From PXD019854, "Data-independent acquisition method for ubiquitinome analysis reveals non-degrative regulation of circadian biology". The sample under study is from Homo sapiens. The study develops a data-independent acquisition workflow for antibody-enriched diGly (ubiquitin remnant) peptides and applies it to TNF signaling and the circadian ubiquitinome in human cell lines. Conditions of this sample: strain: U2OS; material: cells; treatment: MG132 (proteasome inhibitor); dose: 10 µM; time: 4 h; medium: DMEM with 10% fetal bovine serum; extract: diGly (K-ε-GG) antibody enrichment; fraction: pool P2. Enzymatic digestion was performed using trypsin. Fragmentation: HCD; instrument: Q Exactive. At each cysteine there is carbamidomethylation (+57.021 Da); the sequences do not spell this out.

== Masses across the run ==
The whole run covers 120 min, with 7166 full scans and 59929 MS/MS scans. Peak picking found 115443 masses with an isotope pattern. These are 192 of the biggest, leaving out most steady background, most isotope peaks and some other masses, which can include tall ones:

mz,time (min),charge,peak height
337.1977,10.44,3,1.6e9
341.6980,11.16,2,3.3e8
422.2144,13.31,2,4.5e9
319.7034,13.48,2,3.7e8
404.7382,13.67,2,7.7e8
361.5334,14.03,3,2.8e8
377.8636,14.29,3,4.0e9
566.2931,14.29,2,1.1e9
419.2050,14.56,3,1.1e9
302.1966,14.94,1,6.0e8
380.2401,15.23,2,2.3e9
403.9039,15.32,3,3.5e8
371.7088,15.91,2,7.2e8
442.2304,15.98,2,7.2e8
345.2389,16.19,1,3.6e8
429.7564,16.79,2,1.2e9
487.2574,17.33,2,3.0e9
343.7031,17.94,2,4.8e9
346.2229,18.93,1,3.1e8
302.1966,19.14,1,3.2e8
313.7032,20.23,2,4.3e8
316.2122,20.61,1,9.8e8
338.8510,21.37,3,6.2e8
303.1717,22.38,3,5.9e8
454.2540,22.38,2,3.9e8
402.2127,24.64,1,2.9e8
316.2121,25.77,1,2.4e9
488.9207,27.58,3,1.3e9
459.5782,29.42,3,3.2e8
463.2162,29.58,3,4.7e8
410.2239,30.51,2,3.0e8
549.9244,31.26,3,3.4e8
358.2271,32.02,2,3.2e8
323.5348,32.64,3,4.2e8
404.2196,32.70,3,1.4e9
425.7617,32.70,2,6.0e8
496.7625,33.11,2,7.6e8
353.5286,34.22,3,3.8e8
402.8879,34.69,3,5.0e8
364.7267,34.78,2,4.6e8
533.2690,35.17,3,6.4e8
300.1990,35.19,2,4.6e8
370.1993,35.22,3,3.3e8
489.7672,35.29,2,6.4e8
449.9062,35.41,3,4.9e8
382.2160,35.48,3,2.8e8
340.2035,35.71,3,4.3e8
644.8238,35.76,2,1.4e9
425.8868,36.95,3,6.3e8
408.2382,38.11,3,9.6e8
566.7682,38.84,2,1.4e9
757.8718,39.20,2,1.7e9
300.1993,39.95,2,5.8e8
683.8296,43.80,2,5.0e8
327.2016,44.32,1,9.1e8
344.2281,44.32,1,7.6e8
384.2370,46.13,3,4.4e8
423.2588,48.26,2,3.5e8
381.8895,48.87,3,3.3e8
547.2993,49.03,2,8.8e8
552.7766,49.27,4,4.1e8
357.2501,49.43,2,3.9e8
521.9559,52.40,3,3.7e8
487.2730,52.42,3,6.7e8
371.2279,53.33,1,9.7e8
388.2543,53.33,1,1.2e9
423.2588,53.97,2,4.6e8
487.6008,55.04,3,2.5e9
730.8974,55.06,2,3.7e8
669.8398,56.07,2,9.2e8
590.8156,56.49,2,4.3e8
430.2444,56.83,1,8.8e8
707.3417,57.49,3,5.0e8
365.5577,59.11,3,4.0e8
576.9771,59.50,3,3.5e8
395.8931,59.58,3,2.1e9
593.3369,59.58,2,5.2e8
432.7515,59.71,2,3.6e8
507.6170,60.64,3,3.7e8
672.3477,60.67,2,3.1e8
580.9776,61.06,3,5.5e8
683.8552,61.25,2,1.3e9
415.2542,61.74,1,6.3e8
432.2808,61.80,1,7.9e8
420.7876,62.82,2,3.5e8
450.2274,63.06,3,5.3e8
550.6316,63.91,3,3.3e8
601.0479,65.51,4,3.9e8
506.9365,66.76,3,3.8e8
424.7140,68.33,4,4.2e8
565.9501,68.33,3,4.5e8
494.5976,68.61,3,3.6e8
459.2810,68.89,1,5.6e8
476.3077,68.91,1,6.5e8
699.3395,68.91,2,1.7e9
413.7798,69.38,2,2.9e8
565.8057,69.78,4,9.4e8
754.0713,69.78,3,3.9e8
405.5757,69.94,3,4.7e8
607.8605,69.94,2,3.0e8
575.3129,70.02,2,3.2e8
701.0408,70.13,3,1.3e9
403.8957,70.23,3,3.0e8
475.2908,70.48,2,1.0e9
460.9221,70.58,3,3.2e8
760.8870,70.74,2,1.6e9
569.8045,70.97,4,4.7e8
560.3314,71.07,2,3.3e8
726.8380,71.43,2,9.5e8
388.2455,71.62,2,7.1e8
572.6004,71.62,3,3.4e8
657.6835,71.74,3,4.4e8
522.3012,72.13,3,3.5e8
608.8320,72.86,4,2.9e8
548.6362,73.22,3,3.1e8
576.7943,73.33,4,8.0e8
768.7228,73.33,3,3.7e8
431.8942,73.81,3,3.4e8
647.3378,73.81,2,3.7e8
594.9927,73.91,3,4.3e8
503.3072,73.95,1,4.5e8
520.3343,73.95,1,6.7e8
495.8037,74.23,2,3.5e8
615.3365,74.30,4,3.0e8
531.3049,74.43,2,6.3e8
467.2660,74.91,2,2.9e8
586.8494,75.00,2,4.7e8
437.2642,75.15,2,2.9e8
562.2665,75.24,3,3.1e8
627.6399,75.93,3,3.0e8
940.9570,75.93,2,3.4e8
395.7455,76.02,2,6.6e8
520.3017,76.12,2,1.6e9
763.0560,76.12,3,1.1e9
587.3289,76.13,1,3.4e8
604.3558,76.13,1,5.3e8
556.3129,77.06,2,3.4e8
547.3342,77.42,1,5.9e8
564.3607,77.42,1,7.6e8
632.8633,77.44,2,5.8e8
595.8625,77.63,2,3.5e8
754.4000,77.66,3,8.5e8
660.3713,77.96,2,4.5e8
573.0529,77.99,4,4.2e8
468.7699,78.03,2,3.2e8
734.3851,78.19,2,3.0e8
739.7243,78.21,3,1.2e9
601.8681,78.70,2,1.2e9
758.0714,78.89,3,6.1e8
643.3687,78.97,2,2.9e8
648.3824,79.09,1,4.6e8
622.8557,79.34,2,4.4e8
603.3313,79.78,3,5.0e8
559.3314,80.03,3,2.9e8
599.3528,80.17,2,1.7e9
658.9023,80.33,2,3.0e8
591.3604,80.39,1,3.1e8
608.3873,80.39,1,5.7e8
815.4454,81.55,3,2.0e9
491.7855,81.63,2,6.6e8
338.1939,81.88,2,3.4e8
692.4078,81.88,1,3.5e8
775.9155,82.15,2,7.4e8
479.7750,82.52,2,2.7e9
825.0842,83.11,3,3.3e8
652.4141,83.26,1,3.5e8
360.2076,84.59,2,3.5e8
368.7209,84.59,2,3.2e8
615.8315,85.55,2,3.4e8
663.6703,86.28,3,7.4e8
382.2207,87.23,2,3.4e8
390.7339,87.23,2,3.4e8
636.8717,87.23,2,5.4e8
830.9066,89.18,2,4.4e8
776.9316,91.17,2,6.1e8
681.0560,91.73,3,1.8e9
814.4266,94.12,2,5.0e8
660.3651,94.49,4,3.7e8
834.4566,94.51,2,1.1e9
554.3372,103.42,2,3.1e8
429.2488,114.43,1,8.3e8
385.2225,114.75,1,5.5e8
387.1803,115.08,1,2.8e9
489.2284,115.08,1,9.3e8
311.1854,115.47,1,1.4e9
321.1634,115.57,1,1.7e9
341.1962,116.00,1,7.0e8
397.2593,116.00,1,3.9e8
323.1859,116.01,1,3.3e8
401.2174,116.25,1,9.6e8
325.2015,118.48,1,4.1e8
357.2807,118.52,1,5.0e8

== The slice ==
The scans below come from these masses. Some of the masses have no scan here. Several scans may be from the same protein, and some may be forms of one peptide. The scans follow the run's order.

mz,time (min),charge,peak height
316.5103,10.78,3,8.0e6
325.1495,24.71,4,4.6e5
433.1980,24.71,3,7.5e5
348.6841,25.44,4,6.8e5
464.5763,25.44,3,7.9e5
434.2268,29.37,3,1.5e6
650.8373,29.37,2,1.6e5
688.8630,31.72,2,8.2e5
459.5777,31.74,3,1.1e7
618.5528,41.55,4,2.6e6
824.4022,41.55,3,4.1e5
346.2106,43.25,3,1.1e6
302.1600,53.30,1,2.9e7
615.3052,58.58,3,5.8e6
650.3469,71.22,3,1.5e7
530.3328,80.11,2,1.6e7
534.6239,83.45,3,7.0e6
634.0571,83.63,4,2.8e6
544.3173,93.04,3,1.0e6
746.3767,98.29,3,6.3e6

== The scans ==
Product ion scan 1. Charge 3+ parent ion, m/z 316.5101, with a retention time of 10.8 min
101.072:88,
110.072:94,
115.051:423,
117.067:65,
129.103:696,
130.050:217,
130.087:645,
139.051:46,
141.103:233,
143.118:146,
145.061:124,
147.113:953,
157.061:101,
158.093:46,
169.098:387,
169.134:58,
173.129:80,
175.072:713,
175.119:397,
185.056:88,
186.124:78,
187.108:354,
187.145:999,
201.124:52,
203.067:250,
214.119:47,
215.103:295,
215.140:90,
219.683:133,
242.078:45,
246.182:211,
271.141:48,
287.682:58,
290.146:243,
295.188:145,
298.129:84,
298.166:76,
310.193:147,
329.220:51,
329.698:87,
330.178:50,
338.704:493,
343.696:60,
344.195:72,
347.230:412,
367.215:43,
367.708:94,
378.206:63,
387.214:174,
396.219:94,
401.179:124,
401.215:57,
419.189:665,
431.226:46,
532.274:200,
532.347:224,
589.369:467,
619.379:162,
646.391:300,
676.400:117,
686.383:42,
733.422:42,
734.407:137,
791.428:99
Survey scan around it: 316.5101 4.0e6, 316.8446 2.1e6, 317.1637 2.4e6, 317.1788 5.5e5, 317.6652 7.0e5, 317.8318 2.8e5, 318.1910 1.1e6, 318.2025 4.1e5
Putative peptide: VDSGK(+114.04)TVK [99%]
Assigned peaks:
147.113	y1
246.182	y2
347.230	y3
589.369	y4
295.188	y4(2+)
646.391	y5
733.422	y6
367.215	y6(2+)
215.103	b2
129.103	y1-H2O
130.087	y1-NH3
329.220	y3-H2O
187.108	a2
401.215	int GK(+114.04)T

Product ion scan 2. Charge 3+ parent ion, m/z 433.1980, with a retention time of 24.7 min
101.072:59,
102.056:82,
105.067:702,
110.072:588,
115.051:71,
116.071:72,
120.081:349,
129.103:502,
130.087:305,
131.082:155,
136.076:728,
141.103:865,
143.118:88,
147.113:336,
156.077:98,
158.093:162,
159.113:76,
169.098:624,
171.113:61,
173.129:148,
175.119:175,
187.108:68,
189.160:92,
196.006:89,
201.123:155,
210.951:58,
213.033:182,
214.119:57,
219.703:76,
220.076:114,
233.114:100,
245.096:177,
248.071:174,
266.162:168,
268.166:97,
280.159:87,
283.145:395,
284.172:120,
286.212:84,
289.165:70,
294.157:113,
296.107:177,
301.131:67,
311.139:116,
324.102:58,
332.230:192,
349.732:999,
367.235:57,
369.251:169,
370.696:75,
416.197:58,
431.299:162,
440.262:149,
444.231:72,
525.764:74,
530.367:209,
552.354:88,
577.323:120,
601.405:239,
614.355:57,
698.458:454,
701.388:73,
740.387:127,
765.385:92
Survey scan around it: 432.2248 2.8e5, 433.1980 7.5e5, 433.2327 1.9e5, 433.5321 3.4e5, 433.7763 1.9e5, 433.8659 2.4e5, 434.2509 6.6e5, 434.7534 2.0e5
Putative peptide: SCYFYHGVHK [99%]
Assigned peaks:
147.113	y1
284.172	y2
440.262	y4
577.323	y5
289.165	y5(2+)
740.387	y6
370.696	y6(2+)
444.231	y7(2+)
525.764	y8(2+)
248.071	b2
129.103	y1-H2O
130.087	y1-NH3
266.162	y2-H2O
220.076	a2
294.157	int HGV
110.072	imm. H
120.081	imm. F
136.076	imm. Y

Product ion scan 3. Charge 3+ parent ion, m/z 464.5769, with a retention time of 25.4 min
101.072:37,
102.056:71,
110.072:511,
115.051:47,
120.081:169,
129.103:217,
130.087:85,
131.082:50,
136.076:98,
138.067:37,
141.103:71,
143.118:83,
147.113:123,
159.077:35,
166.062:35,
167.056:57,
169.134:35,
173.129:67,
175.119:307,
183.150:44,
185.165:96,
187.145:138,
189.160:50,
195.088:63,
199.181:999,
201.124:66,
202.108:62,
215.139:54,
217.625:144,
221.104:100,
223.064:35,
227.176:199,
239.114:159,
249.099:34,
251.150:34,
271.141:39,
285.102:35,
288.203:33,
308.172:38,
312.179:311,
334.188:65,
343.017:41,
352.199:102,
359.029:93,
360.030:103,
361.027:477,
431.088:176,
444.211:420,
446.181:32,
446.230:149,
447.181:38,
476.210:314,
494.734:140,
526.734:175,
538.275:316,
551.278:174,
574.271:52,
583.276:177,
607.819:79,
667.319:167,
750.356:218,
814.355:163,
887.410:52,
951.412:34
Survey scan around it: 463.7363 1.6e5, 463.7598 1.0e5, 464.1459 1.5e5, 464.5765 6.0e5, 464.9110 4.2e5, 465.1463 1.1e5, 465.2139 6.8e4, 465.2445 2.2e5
Putative peptide: LILTHM(+15.99)EPEHR [99%]
Assigned peaks:
175.119	y1
312.179	y2
538.275	y4
667.319	y5
814.355	y6
951.412	y7
476.210	y7(2+)
526.734	y8(2+)
583.276	y9(2+)
227.176	b2
750.356	y6-CH4SO
887.410	y7-CH4SO
444.211	y7-CH4SO(2+)
494.734	y8-CH4SO(2+)
551.278	y9-CH4SO(2+)
574.271	y9-H2O(2+)
199.181	a2
187.145	int LT-CO
215.139	int LT
221.104	int TH-H2O
239.114	int TH
285.102	int HM(+15.99)
334.188	int LTH-H2O
352.199	int LTH
102.056	imm. E
110.072	imm. H

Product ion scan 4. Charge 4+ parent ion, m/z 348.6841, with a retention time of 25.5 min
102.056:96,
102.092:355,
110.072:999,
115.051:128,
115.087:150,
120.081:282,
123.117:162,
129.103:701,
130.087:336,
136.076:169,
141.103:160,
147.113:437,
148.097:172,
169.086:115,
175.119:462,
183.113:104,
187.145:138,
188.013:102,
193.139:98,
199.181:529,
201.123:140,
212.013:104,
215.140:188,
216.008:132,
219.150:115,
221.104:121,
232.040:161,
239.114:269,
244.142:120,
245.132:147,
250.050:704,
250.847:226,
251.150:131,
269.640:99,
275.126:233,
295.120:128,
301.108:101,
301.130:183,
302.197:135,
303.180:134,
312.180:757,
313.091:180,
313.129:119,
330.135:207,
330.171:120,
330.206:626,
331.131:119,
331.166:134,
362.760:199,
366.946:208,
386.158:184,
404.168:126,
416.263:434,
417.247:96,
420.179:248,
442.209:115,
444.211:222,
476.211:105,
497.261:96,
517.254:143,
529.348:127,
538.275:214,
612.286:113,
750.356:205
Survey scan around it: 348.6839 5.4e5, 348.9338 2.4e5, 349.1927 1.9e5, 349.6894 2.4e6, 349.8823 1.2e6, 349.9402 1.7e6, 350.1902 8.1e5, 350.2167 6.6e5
The same neutral mass as scan 3, at another charge and at about the same time. Recurring here: that scan's y1, y2, y4 and y7(2+).
Putative peptide: LILTHM(+15.99)EPEHR [90%]
Assigned peaks:
175.119	y1
312.180	y2
538.275	y4
269.640	y4(2+)
476.211	y7(2+)
750.356	y6-CH4SO
444.211	y7-CH4SO(2+)
199.181	a2
102.056	imm. E
110.072	imm. H

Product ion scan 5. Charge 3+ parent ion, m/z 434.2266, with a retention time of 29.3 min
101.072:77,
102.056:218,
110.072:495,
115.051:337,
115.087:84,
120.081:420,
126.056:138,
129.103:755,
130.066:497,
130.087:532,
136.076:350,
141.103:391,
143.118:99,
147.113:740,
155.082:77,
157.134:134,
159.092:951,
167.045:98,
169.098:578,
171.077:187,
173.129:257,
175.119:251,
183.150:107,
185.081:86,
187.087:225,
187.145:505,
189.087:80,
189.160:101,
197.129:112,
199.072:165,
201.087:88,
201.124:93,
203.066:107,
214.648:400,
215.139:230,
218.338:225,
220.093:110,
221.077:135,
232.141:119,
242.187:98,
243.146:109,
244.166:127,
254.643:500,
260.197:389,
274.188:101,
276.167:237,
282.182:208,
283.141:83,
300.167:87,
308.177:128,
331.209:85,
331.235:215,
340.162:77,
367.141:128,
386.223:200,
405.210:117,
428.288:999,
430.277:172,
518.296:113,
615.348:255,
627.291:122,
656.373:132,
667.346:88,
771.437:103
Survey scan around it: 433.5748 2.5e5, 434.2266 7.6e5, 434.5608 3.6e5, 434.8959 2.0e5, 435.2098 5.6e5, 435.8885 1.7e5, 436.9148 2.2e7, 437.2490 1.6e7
Putative peptide: ESWK(+114.04)NNPAIK [90%]
Assigned peaks:
147.113	y1
260.197	y2
331.235	y3
428.288	y4
214.648	y4(2+)
656.373	y6
129.103	y1-H2O
130.087	y1-NH3
242.187	y2-H2O
199.072	b2-H2O
627.291	b4-H2O
102.056	a1
189.087	a2
282.182	int PAI
283.141	int NPA
159.092	imm. W

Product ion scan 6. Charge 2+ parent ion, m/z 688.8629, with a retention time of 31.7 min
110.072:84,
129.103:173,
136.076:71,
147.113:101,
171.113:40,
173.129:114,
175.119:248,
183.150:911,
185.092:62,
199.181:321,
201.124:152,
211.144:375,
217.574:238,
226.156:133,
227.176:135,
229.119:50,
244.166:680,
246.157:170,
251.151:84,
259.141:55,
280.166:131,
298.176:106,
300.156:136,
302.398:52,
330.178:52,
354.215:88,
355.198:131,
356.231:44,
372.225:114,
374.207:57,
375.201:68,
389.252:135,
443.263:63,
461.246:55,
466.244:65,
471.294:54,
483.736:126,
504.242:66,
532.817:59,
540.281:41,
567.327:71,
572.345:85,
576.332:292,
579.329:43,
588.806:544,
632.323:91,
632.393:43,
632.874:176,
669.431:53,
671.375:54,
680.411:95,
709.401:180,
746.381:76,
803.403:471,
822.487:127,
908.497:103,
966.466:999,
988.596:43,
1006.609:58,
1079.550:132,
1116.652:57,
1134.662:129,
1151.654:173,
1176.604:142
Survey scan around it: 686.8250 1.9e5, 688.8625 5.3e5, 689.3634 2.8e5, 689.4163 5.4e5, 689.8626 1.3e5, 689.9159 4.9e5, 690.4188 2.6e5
Putative peptide: ISPIYGK(+114.04)EEAR [99%]
Assigned peaks:
175.119	y1
246.157	y2
375.201	y3
504.242	y4
746.381	y5
803.403	y6
966.466	y7
483.736	y7(2+)
1079.550	y8
540.281	y8(2+)
1176.604	y9
588.806	y9(2+)
632.323	y10(2+)
201.124	b2
298.176	b3
280.166	b3-H2O
173.129	a2
374.207	int PIY
136.076	imm. Y

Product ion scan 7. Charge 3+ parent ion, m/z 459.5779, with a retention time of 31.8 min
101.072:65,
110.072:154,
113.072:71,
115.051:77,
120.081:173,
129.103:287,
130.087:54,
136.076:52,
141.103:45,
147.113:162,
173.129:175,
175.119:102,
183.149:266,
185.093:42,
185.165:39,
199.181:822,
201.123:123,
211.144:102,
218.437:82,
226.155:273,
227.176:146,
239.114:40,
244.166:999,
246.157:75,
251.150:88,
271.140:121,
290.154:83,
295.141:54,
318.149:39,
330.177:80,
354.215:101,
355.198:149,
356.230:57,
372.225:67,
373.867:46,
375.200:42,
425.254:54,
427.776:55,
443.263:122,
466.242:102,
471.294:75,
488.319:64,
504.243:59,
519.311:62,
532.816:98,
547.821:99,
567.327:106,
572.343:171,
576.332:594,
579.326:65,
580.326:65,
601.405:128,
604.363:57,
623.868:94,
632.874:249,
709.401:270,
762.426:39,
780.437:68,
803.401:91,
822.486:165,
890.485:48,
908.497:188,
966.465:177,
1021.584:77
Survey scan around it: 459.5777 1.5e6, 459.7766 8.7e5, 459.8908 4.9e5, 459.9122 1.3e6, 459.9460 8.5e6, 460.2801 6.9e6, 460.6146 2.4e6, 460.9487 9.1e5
The same neutral mass as scan 6, in a different charge state and at about the same time. Recurring here: scan 6's b2, y1, y2, y3, y4, y6 and y7.
Putative peptide: ISPIYGK(+114.04)EEAR [90%]
Assigned peaks:
175.119	y1
246.157	y2
375.200	y3
504.243	y4
803.401	y6
966.465	y7
201.123	b2
173.129	a2
136.076	imm. Y

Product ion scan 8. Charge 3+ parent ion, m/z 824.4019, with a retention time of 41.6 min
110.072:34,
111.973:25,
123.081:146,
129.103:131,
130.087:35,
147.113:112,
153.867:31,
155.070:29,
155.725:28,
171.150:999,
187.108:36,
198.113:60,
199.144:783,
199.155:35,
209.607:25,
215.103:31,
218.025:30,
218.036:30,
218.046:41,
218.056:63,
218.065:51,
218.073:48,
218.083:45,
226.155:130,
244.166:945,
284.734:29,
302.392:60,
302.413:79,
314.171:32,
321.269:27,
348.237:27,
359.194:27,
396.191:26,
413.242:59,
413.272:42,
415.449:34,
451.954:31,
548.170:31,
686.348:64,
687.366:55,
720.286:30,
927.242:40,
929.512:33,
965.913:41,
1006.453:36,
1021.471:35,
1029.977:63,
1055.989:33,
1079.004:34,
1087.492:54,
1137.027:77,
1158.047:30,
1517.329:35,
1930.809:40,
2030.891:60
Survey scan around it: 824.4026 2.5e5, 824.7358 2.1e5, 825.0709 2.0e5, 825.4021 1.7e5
Putative peptide: VVVDGSGQCHSTDTVK(+114.04)NTLDPK [90%]
Assigned peaks:
147.113	y1
244.166	y2
359.194	y3
687.366	y6
929.512	y7
1029.977	y18(2+)
1087.492	y19(2+)
1137.027	y20(2+)
199.144	b2
413.242	b4
129.103	y1-H2O
130.087	y1-NH3
226.155	y2-H2O
171.150	a2
187.108	int VD-CO
215.103	int VD
314.171	int VVD
110.072	imm. H

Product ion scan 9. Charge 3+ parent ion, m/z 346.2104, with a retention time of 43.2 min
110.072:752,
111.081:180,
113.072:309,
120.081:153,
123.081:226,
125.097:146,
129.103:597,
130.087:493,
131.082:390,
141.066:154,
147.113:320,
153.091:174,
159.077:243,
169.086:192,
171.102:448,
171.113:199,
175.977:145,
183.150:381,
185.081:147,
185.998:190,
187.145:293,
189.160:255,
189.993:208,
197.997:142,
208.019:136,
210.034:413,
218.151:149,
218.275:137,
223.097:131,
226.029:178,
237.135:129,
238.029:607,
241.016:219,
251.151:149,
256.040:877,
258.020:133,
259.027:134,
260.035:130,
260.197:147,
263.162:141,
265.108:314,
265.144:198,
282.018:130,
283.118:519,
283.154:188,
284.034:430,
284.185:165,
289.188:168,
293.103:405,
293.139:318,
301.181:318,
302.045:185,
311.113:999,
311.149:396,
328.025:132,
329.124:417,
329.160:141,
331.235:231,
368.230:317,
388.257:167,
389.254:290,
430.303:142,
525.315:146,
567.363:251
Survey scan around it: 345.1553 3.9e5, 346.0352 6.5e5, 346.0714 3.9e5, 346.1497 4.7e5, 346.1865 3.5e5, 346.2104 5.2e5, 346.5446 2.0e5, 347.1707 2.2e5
Putative peptide: no confident match

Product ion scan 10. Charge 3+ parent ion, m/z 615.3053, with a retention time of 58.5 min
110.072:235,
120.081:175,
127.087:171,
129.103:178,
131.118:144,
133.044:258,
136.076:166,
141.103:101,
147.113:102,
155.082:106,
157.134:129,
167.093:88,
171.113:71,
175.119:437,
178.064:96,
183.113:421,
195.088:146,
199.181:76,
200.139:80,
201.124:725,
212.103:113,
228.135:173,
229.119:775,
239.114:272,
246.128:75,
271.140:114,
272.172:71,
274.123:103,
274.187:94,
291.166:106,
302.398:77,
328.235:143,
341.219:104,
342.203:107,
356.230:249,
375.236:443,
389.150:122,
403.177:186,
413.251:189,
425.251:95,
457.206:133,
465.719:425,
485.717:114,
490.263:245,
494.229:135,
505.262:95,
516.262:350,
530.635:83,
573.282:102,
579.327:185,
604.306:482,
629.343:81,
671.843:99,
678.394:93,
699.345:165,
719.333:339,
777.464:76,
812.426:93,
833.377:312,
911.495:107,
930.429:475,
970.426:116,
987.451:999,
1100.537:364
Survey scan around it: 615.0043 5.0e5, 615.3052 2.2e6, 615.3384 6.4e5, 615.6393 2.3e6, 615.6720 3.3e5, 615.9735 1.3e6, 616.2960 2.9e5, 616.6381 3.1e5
Putative peptide: LDLCK(+114.04)LGPNDNDTVR [99%]
Assigned peaks:
175.119	y1
274.187	y2
375.236	y3
490.263	y4
604.306	y5
719.333	y6
833.377	y7
930.429	y8
465.719	y8(2+)
987.451	y9
494.229	y9(2+)
1100.537	y10
671.843	y11(2+)
229.119	b2
342.203	b3
457.206	y8-NH3(2+)
970.426	y9-NH3
485.717	y9-NH3(2+)
201.124	a2
127.087	int GP-CO
155.082	int GP
171.113	int LG
212.103	int PN
246.128	int LC-CO
274.123	int LC
328.235	int K(+114.04)L-CO
356.230	int K(+114.04)L
389.150	int DLC
403.177	int CK(+114.04)
413.251	int K(+114.04)LG
516.262	int LCK(+114.04)
573.282	int CK(+114.04)LG
629.343	int LCK(+114.04)L
133.044	imm. C(cam)

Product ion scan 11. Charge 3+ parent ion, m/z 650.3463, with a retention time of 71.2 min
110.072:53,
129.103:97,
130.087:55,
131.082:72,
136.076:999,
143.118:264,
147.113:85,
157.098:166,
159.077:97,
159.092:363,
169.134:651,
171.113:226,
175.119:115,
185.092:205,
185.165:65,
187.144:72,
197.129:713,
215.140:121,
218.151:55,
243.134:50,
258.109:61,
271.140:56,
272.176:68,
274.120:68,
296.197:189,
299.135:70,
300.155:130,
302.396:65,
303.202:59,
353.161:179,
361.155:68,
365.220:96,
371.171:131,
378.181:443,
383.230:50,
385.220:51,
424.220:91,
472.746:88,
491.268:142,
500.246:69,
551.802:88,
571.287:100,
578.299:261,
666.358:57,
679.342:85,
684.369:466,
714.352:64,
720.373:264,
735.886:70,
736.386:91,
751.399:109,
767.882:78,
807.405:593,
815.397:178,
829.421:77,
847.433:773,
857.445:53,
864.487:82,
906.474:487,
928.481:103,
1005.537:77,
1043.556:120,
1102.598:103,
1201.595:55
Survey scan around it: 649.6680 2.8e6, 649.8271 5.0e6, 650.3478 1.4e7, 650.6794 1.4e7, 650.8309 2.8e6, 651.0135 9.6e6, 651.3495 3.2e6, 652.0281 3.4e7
Putative peptide: AK(+114.04)ADALYPVVSAASICAK [99%]
Assigned peaks:
147.113	y1
218.151	y2
378.181	y3
491.268	y4
578.299	y5
720.373	y7
807.405	y8
906.474	y9
1005.537	y10
1102.598	y11
551.802	y11(2+)
385.220	b3
500.246	b4
571.287	b5
684.369	b6
847.433	b7
424.220	b7(2+)
472.746	b8(2+)
1043.556	b9
129.103	y1-H2O
130.087	y1-NH3
361.155	y3-NH3
666.358	b6-H2O
829.421	b7-H2O
857.445	b16-H2O(2+)
131.082	int SA-CO
159.077	int SA
169.134	int PV-CO
197.129	int PV
258.109	int ADA
296.197	int PVV
300.155	int DAL
383.230	int PVVS
136.076	imm. Y

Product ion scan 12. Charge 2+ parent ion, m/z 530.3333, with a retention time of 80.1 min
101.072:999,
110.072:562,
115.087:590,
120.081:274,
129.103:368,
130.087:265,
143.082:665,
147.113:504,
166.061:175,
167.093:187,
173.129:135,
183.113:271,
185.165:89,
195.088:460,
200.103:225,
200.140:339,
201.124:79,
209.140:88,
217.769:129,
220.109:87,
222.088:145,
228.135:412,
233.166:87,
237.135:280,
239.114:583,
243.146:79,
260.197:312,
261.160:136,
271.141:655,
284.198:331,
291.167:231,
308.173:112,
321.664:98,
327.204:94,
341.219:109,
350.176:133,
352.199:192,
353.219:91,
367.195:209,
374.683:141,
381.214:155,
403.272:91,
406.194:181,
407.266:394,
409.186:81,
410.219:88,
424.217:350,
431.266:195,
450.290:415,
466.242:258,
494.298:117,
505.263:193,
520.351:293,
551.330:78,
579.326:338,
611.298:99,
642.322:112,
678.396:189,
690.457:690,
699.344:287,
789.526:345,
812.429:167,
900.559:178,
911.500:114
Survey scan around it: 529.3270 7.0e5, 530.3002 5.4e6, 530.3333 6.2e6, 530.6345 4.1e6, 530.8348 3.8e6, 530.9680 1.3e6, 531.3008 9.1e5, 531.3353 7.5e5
Putative peptide: AAQVGLLFLK [99%]
Assigned peaks:
147.113	y1
260.197	y2
407.266	y3
520.351	y4
690.457	y6
789.526	y7
143.082	b2
271.141	b3
129.103	y1-H2O
130.087	y1-NH3
900.559	y8-NH3
352.199	b4-H2O
115.087	a2
243.146	a3
284.198	int GLL
431.266	int GLLF
101.072	imm. Q
120.081	imm. F

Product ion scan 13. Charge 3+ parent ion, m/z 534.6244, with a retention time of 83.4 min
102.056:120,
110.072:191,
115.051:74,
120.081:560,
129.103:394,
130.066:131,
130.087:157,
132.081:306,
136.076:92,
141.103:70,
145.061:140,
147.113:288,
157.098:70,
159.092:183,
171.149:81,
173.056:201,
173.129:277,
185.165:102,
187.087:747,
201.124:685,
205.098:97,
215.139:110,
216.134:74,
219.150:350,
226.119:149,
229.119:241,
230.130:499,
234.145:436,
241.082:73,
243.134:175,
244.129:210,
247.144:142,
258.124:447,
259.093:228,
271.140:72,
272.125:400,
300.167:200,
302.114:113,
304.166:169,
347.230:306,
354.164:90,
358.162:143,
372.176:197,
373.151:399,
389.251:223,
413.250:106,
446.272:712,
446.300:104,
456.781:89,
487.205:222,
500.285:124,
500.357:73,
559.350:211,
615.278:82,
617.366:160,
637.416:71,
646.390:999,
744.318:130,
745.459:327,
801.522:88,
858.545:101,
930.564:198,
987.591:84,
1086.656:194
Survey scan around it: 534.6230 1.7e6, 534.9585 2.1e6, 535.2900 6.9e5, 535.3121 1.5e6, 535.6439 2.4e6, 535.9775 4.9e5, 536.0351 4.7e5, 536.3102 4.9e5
Putative peptide: AWDIEELVSLGK(+114.04)K [99%]
Assigned peaks:
147.113	y1
389.251	y2
446.272	y3
646.390	y5
745.459	y6
858.545	y7
987.591	y8
258.124	b2
373.151	b3
615.278	b5
744.318	b6
129.103	y1-H2O
130.087	y1-NH3
230.130	a2
354.164	int IEE-H2O
358.162	int DIE
372.176	int IEE
413.250	int LGK(+114.04)
487.205	int DIEE
500.285	int SLGK(+114.04)
102.056	imm. E
159.092	imm. W

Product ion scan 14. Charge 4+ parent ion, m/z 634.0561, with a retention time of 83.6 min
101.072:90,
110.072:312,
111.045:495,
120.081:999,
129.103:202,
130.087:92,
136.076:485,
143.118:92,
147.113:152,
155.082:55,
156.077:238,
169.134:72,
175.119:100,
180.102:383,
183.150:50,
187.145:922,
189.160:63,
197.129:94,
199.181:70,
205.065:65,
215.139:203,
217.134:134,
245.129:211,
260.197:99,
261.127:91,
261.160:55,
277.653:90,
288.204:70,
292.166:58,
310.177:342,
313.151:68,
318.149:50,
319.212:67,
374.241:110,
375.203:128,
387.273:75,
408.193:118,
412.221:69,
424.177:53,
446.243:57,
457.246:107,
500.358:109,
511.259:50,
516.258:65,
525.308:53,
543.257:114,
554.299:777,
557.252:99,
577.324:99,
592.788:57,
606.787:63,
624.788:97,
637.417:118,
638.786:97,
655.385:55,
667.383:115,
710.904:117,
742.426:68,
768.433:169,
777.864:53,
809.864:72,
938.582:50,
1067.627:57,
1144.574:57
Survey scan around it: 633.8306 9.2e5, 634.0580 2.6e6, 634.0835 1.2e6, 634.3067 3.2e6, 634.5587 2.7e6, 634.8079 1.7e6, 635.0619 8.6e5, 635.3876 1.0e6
Putative peptide: IM(+15.99)GM(+15.99)AVFHGHYIDGGFTLPFYK [99%]
Assigned peaks:
147.113	y1
310.177	y2
457.246	y3
554.299	y4
277.653	y4(2+)
667.383	y5
768.433	y6
1144.574	y10
261.127	b2
318.149	b3
557.252	b10(2+)
638.786	b11(2+)
809.864	b15(2+)
129.103	y1-H2O
130.087	y1-NH3
292.166	y2-H2O
197.129	b2-CH4SO
187.145	int TL-CO
205.065	int M(+15.99)G
215.139	int TL
217.134	int PF-CO
245.129	int PF
408.193	int PFY
110.072	imm. H
120.081	imm. F
136.076	imm. Y

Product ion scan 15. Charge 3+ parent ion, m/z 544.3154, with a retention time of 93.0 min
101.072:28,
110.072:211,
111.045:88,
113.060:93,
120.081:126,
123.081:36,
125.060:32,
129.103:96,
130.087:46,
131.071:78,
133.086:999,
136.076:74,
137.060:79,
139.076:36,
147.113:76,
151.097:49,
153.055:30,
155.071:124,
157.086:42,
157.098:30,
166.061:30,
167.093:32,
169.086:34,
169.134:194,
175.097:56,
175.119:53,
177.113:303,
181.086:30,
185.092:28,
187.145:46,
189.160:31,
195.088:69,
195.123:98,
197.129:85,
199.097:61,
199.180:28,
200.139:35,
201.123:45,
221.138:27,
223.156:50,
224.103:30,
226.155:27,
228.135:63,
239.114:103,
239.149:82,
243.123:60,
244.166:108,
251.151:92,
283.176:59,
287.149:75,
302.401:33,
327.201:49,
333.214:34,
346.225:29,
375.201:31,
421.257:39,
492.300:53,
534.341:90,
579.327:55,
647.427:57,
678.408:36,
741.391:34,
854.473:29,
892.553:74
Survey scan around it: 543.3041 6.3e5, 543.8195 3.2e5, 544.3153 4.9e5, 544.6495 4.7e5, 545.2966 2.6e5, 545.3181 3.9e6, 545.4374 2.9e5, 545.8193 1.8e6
Putative peptide: unidentified

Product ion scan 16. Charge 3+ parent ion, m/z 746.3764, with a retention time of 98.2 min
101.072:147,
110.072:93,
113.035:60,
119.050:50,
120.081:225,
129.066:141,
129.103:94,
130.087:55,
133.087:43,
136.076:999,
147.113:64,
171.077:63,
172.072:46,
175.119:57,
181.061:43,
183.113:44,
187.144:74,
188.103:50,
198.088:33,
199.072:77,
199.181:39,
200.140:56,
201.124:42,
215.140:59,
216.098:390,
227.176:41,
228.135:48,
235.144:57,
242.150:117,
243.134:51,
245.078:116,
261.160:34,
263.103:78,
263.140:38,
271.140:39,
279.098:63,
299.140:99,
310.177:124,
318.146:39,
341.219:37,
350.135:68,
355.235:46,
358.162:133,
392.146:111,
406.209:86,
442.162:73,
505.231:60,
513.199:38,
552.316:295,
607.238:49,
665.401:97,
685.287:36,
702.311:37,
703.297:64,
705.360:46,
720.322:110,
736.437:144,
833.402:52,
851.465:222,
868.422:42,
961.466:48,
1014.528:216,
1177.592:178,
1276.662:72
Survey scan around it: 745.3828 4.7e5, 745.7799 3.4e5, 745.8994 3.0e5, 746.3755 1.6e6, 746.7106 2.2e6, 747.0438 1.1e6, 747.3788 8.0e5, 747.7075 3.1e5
Putative peptide: TNFDELLQVYYDAIK(+114.04)YK [99%]
Assigned peaks:
147.113	y1
310.177	y2
552.316	y3
665.401	y4
736.437	y5
851.465	y6
1014.528	y7
1177.592	y8
1276.662	y9
216.098	b2
607.238	b5
720.322	b6
833.402	b7
961.466	b8
129.103	y1-H2O
130.087	y1-NH3
198.088	b2-H2O
199.072	b2-NH3
702.311	b6-H2O
703.297	b6-NH3
188.103	a2
199.181	int LL-CO
200.140	int QV-CO
215.140	int EL-CO
227.176	int LL
228.135	int QV
235.144	int VY-CO
242.150	int LQ
243.134	int EL
245.078	int DE
263.103	int FD
263.140	int VY
279.098	int YD
341.219	int LQV
350.135	int YDA
355.235	int LLQ
358.162	int DEL
392.146	int FDE
406.209	int K(+114.04)Y
442.162	int YYD
505.231	int FDEL
513.199	int YYDA
101.072	imm. Q
120.081	imm. F
136.076	imm. Y

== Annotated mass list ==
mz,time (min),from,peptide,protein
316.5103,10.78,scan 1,VDSGK(+114.04)TVK,BRIP1
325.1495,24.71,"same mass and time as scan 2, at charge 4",SCYFYHGVHK,BRIP1
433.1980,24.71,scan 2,SCYFYHGVHK,BRIP1
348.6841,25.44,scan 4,LILTHM(+15.99)EPEHR,TTI2
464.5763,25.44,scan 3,LILTHM(+15.99)EPEHR,TTI2
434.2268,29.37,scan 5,ESWK(+114.04)NNPAIK,TTI2
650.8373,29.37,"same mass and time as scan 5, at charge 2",ESWK(+114.04)NNPAIK,TTI2
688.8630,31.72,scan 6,ISPIYGK(+114.04)EEAR,BRIP1
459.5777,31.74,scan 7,ISPIYGK(+114.04)EEAR,BRIP1
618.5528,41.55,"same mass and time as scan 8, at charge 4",VVVDGSGQCHSTDTVK(+114.04)NTLDPK,SMURF2
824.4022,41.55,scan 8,VVVDGSGQCHSTDTVK(+114.04)NTLDPK,SMURF2
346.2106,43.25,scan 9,no label,-
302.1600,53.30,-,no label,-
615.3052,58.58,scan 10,LDLCK(+114.04)LGPNDNDTVR,SMURF2
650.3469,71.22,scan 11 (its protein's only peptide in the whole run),AK(+114.04)ADALYPVVSAASICAK,RNASEH2A (rests on one peptide)
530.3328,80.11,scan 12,AAQVGLLFLK,TTI2
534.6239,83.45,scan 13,AWDIEELVSLGK(+114.04)K,BRIP1
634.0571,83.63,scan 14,IM(+15.99)GM(+15.99)AVFHGHYIDGGFTLPFYK,SMURF2
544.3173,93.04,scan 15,no label,-
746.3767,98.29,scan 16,TNFDELLQVYYDAIK(+114.04)YK,BRIP1

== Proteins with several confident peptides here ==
- Scans 1, 2, 6, 7, 13 and 16: 5 peptides of Fanconi anemia group J protein (BRIP1, Q9BX63). These scans cover residues 187-194, 309-318, 334-346, 504-514 and 733-749 of its 1249 residues.
- Scans 3, 4, 5 and 12: 3 peptides of TELO2-interacting protein 2 (TTI2, Q6NXR4). These scans cover residues 113-122, 217-226 and 345-355 of its 508 residues.
- Scans 8, 10 and 14: 3 peptides of E3 ubiquitin-protein ligase SMURF2 (SMURF2, Q9HAU4). These scans cover residues 39-60, 115-129 and 489-510 of its 748 residues.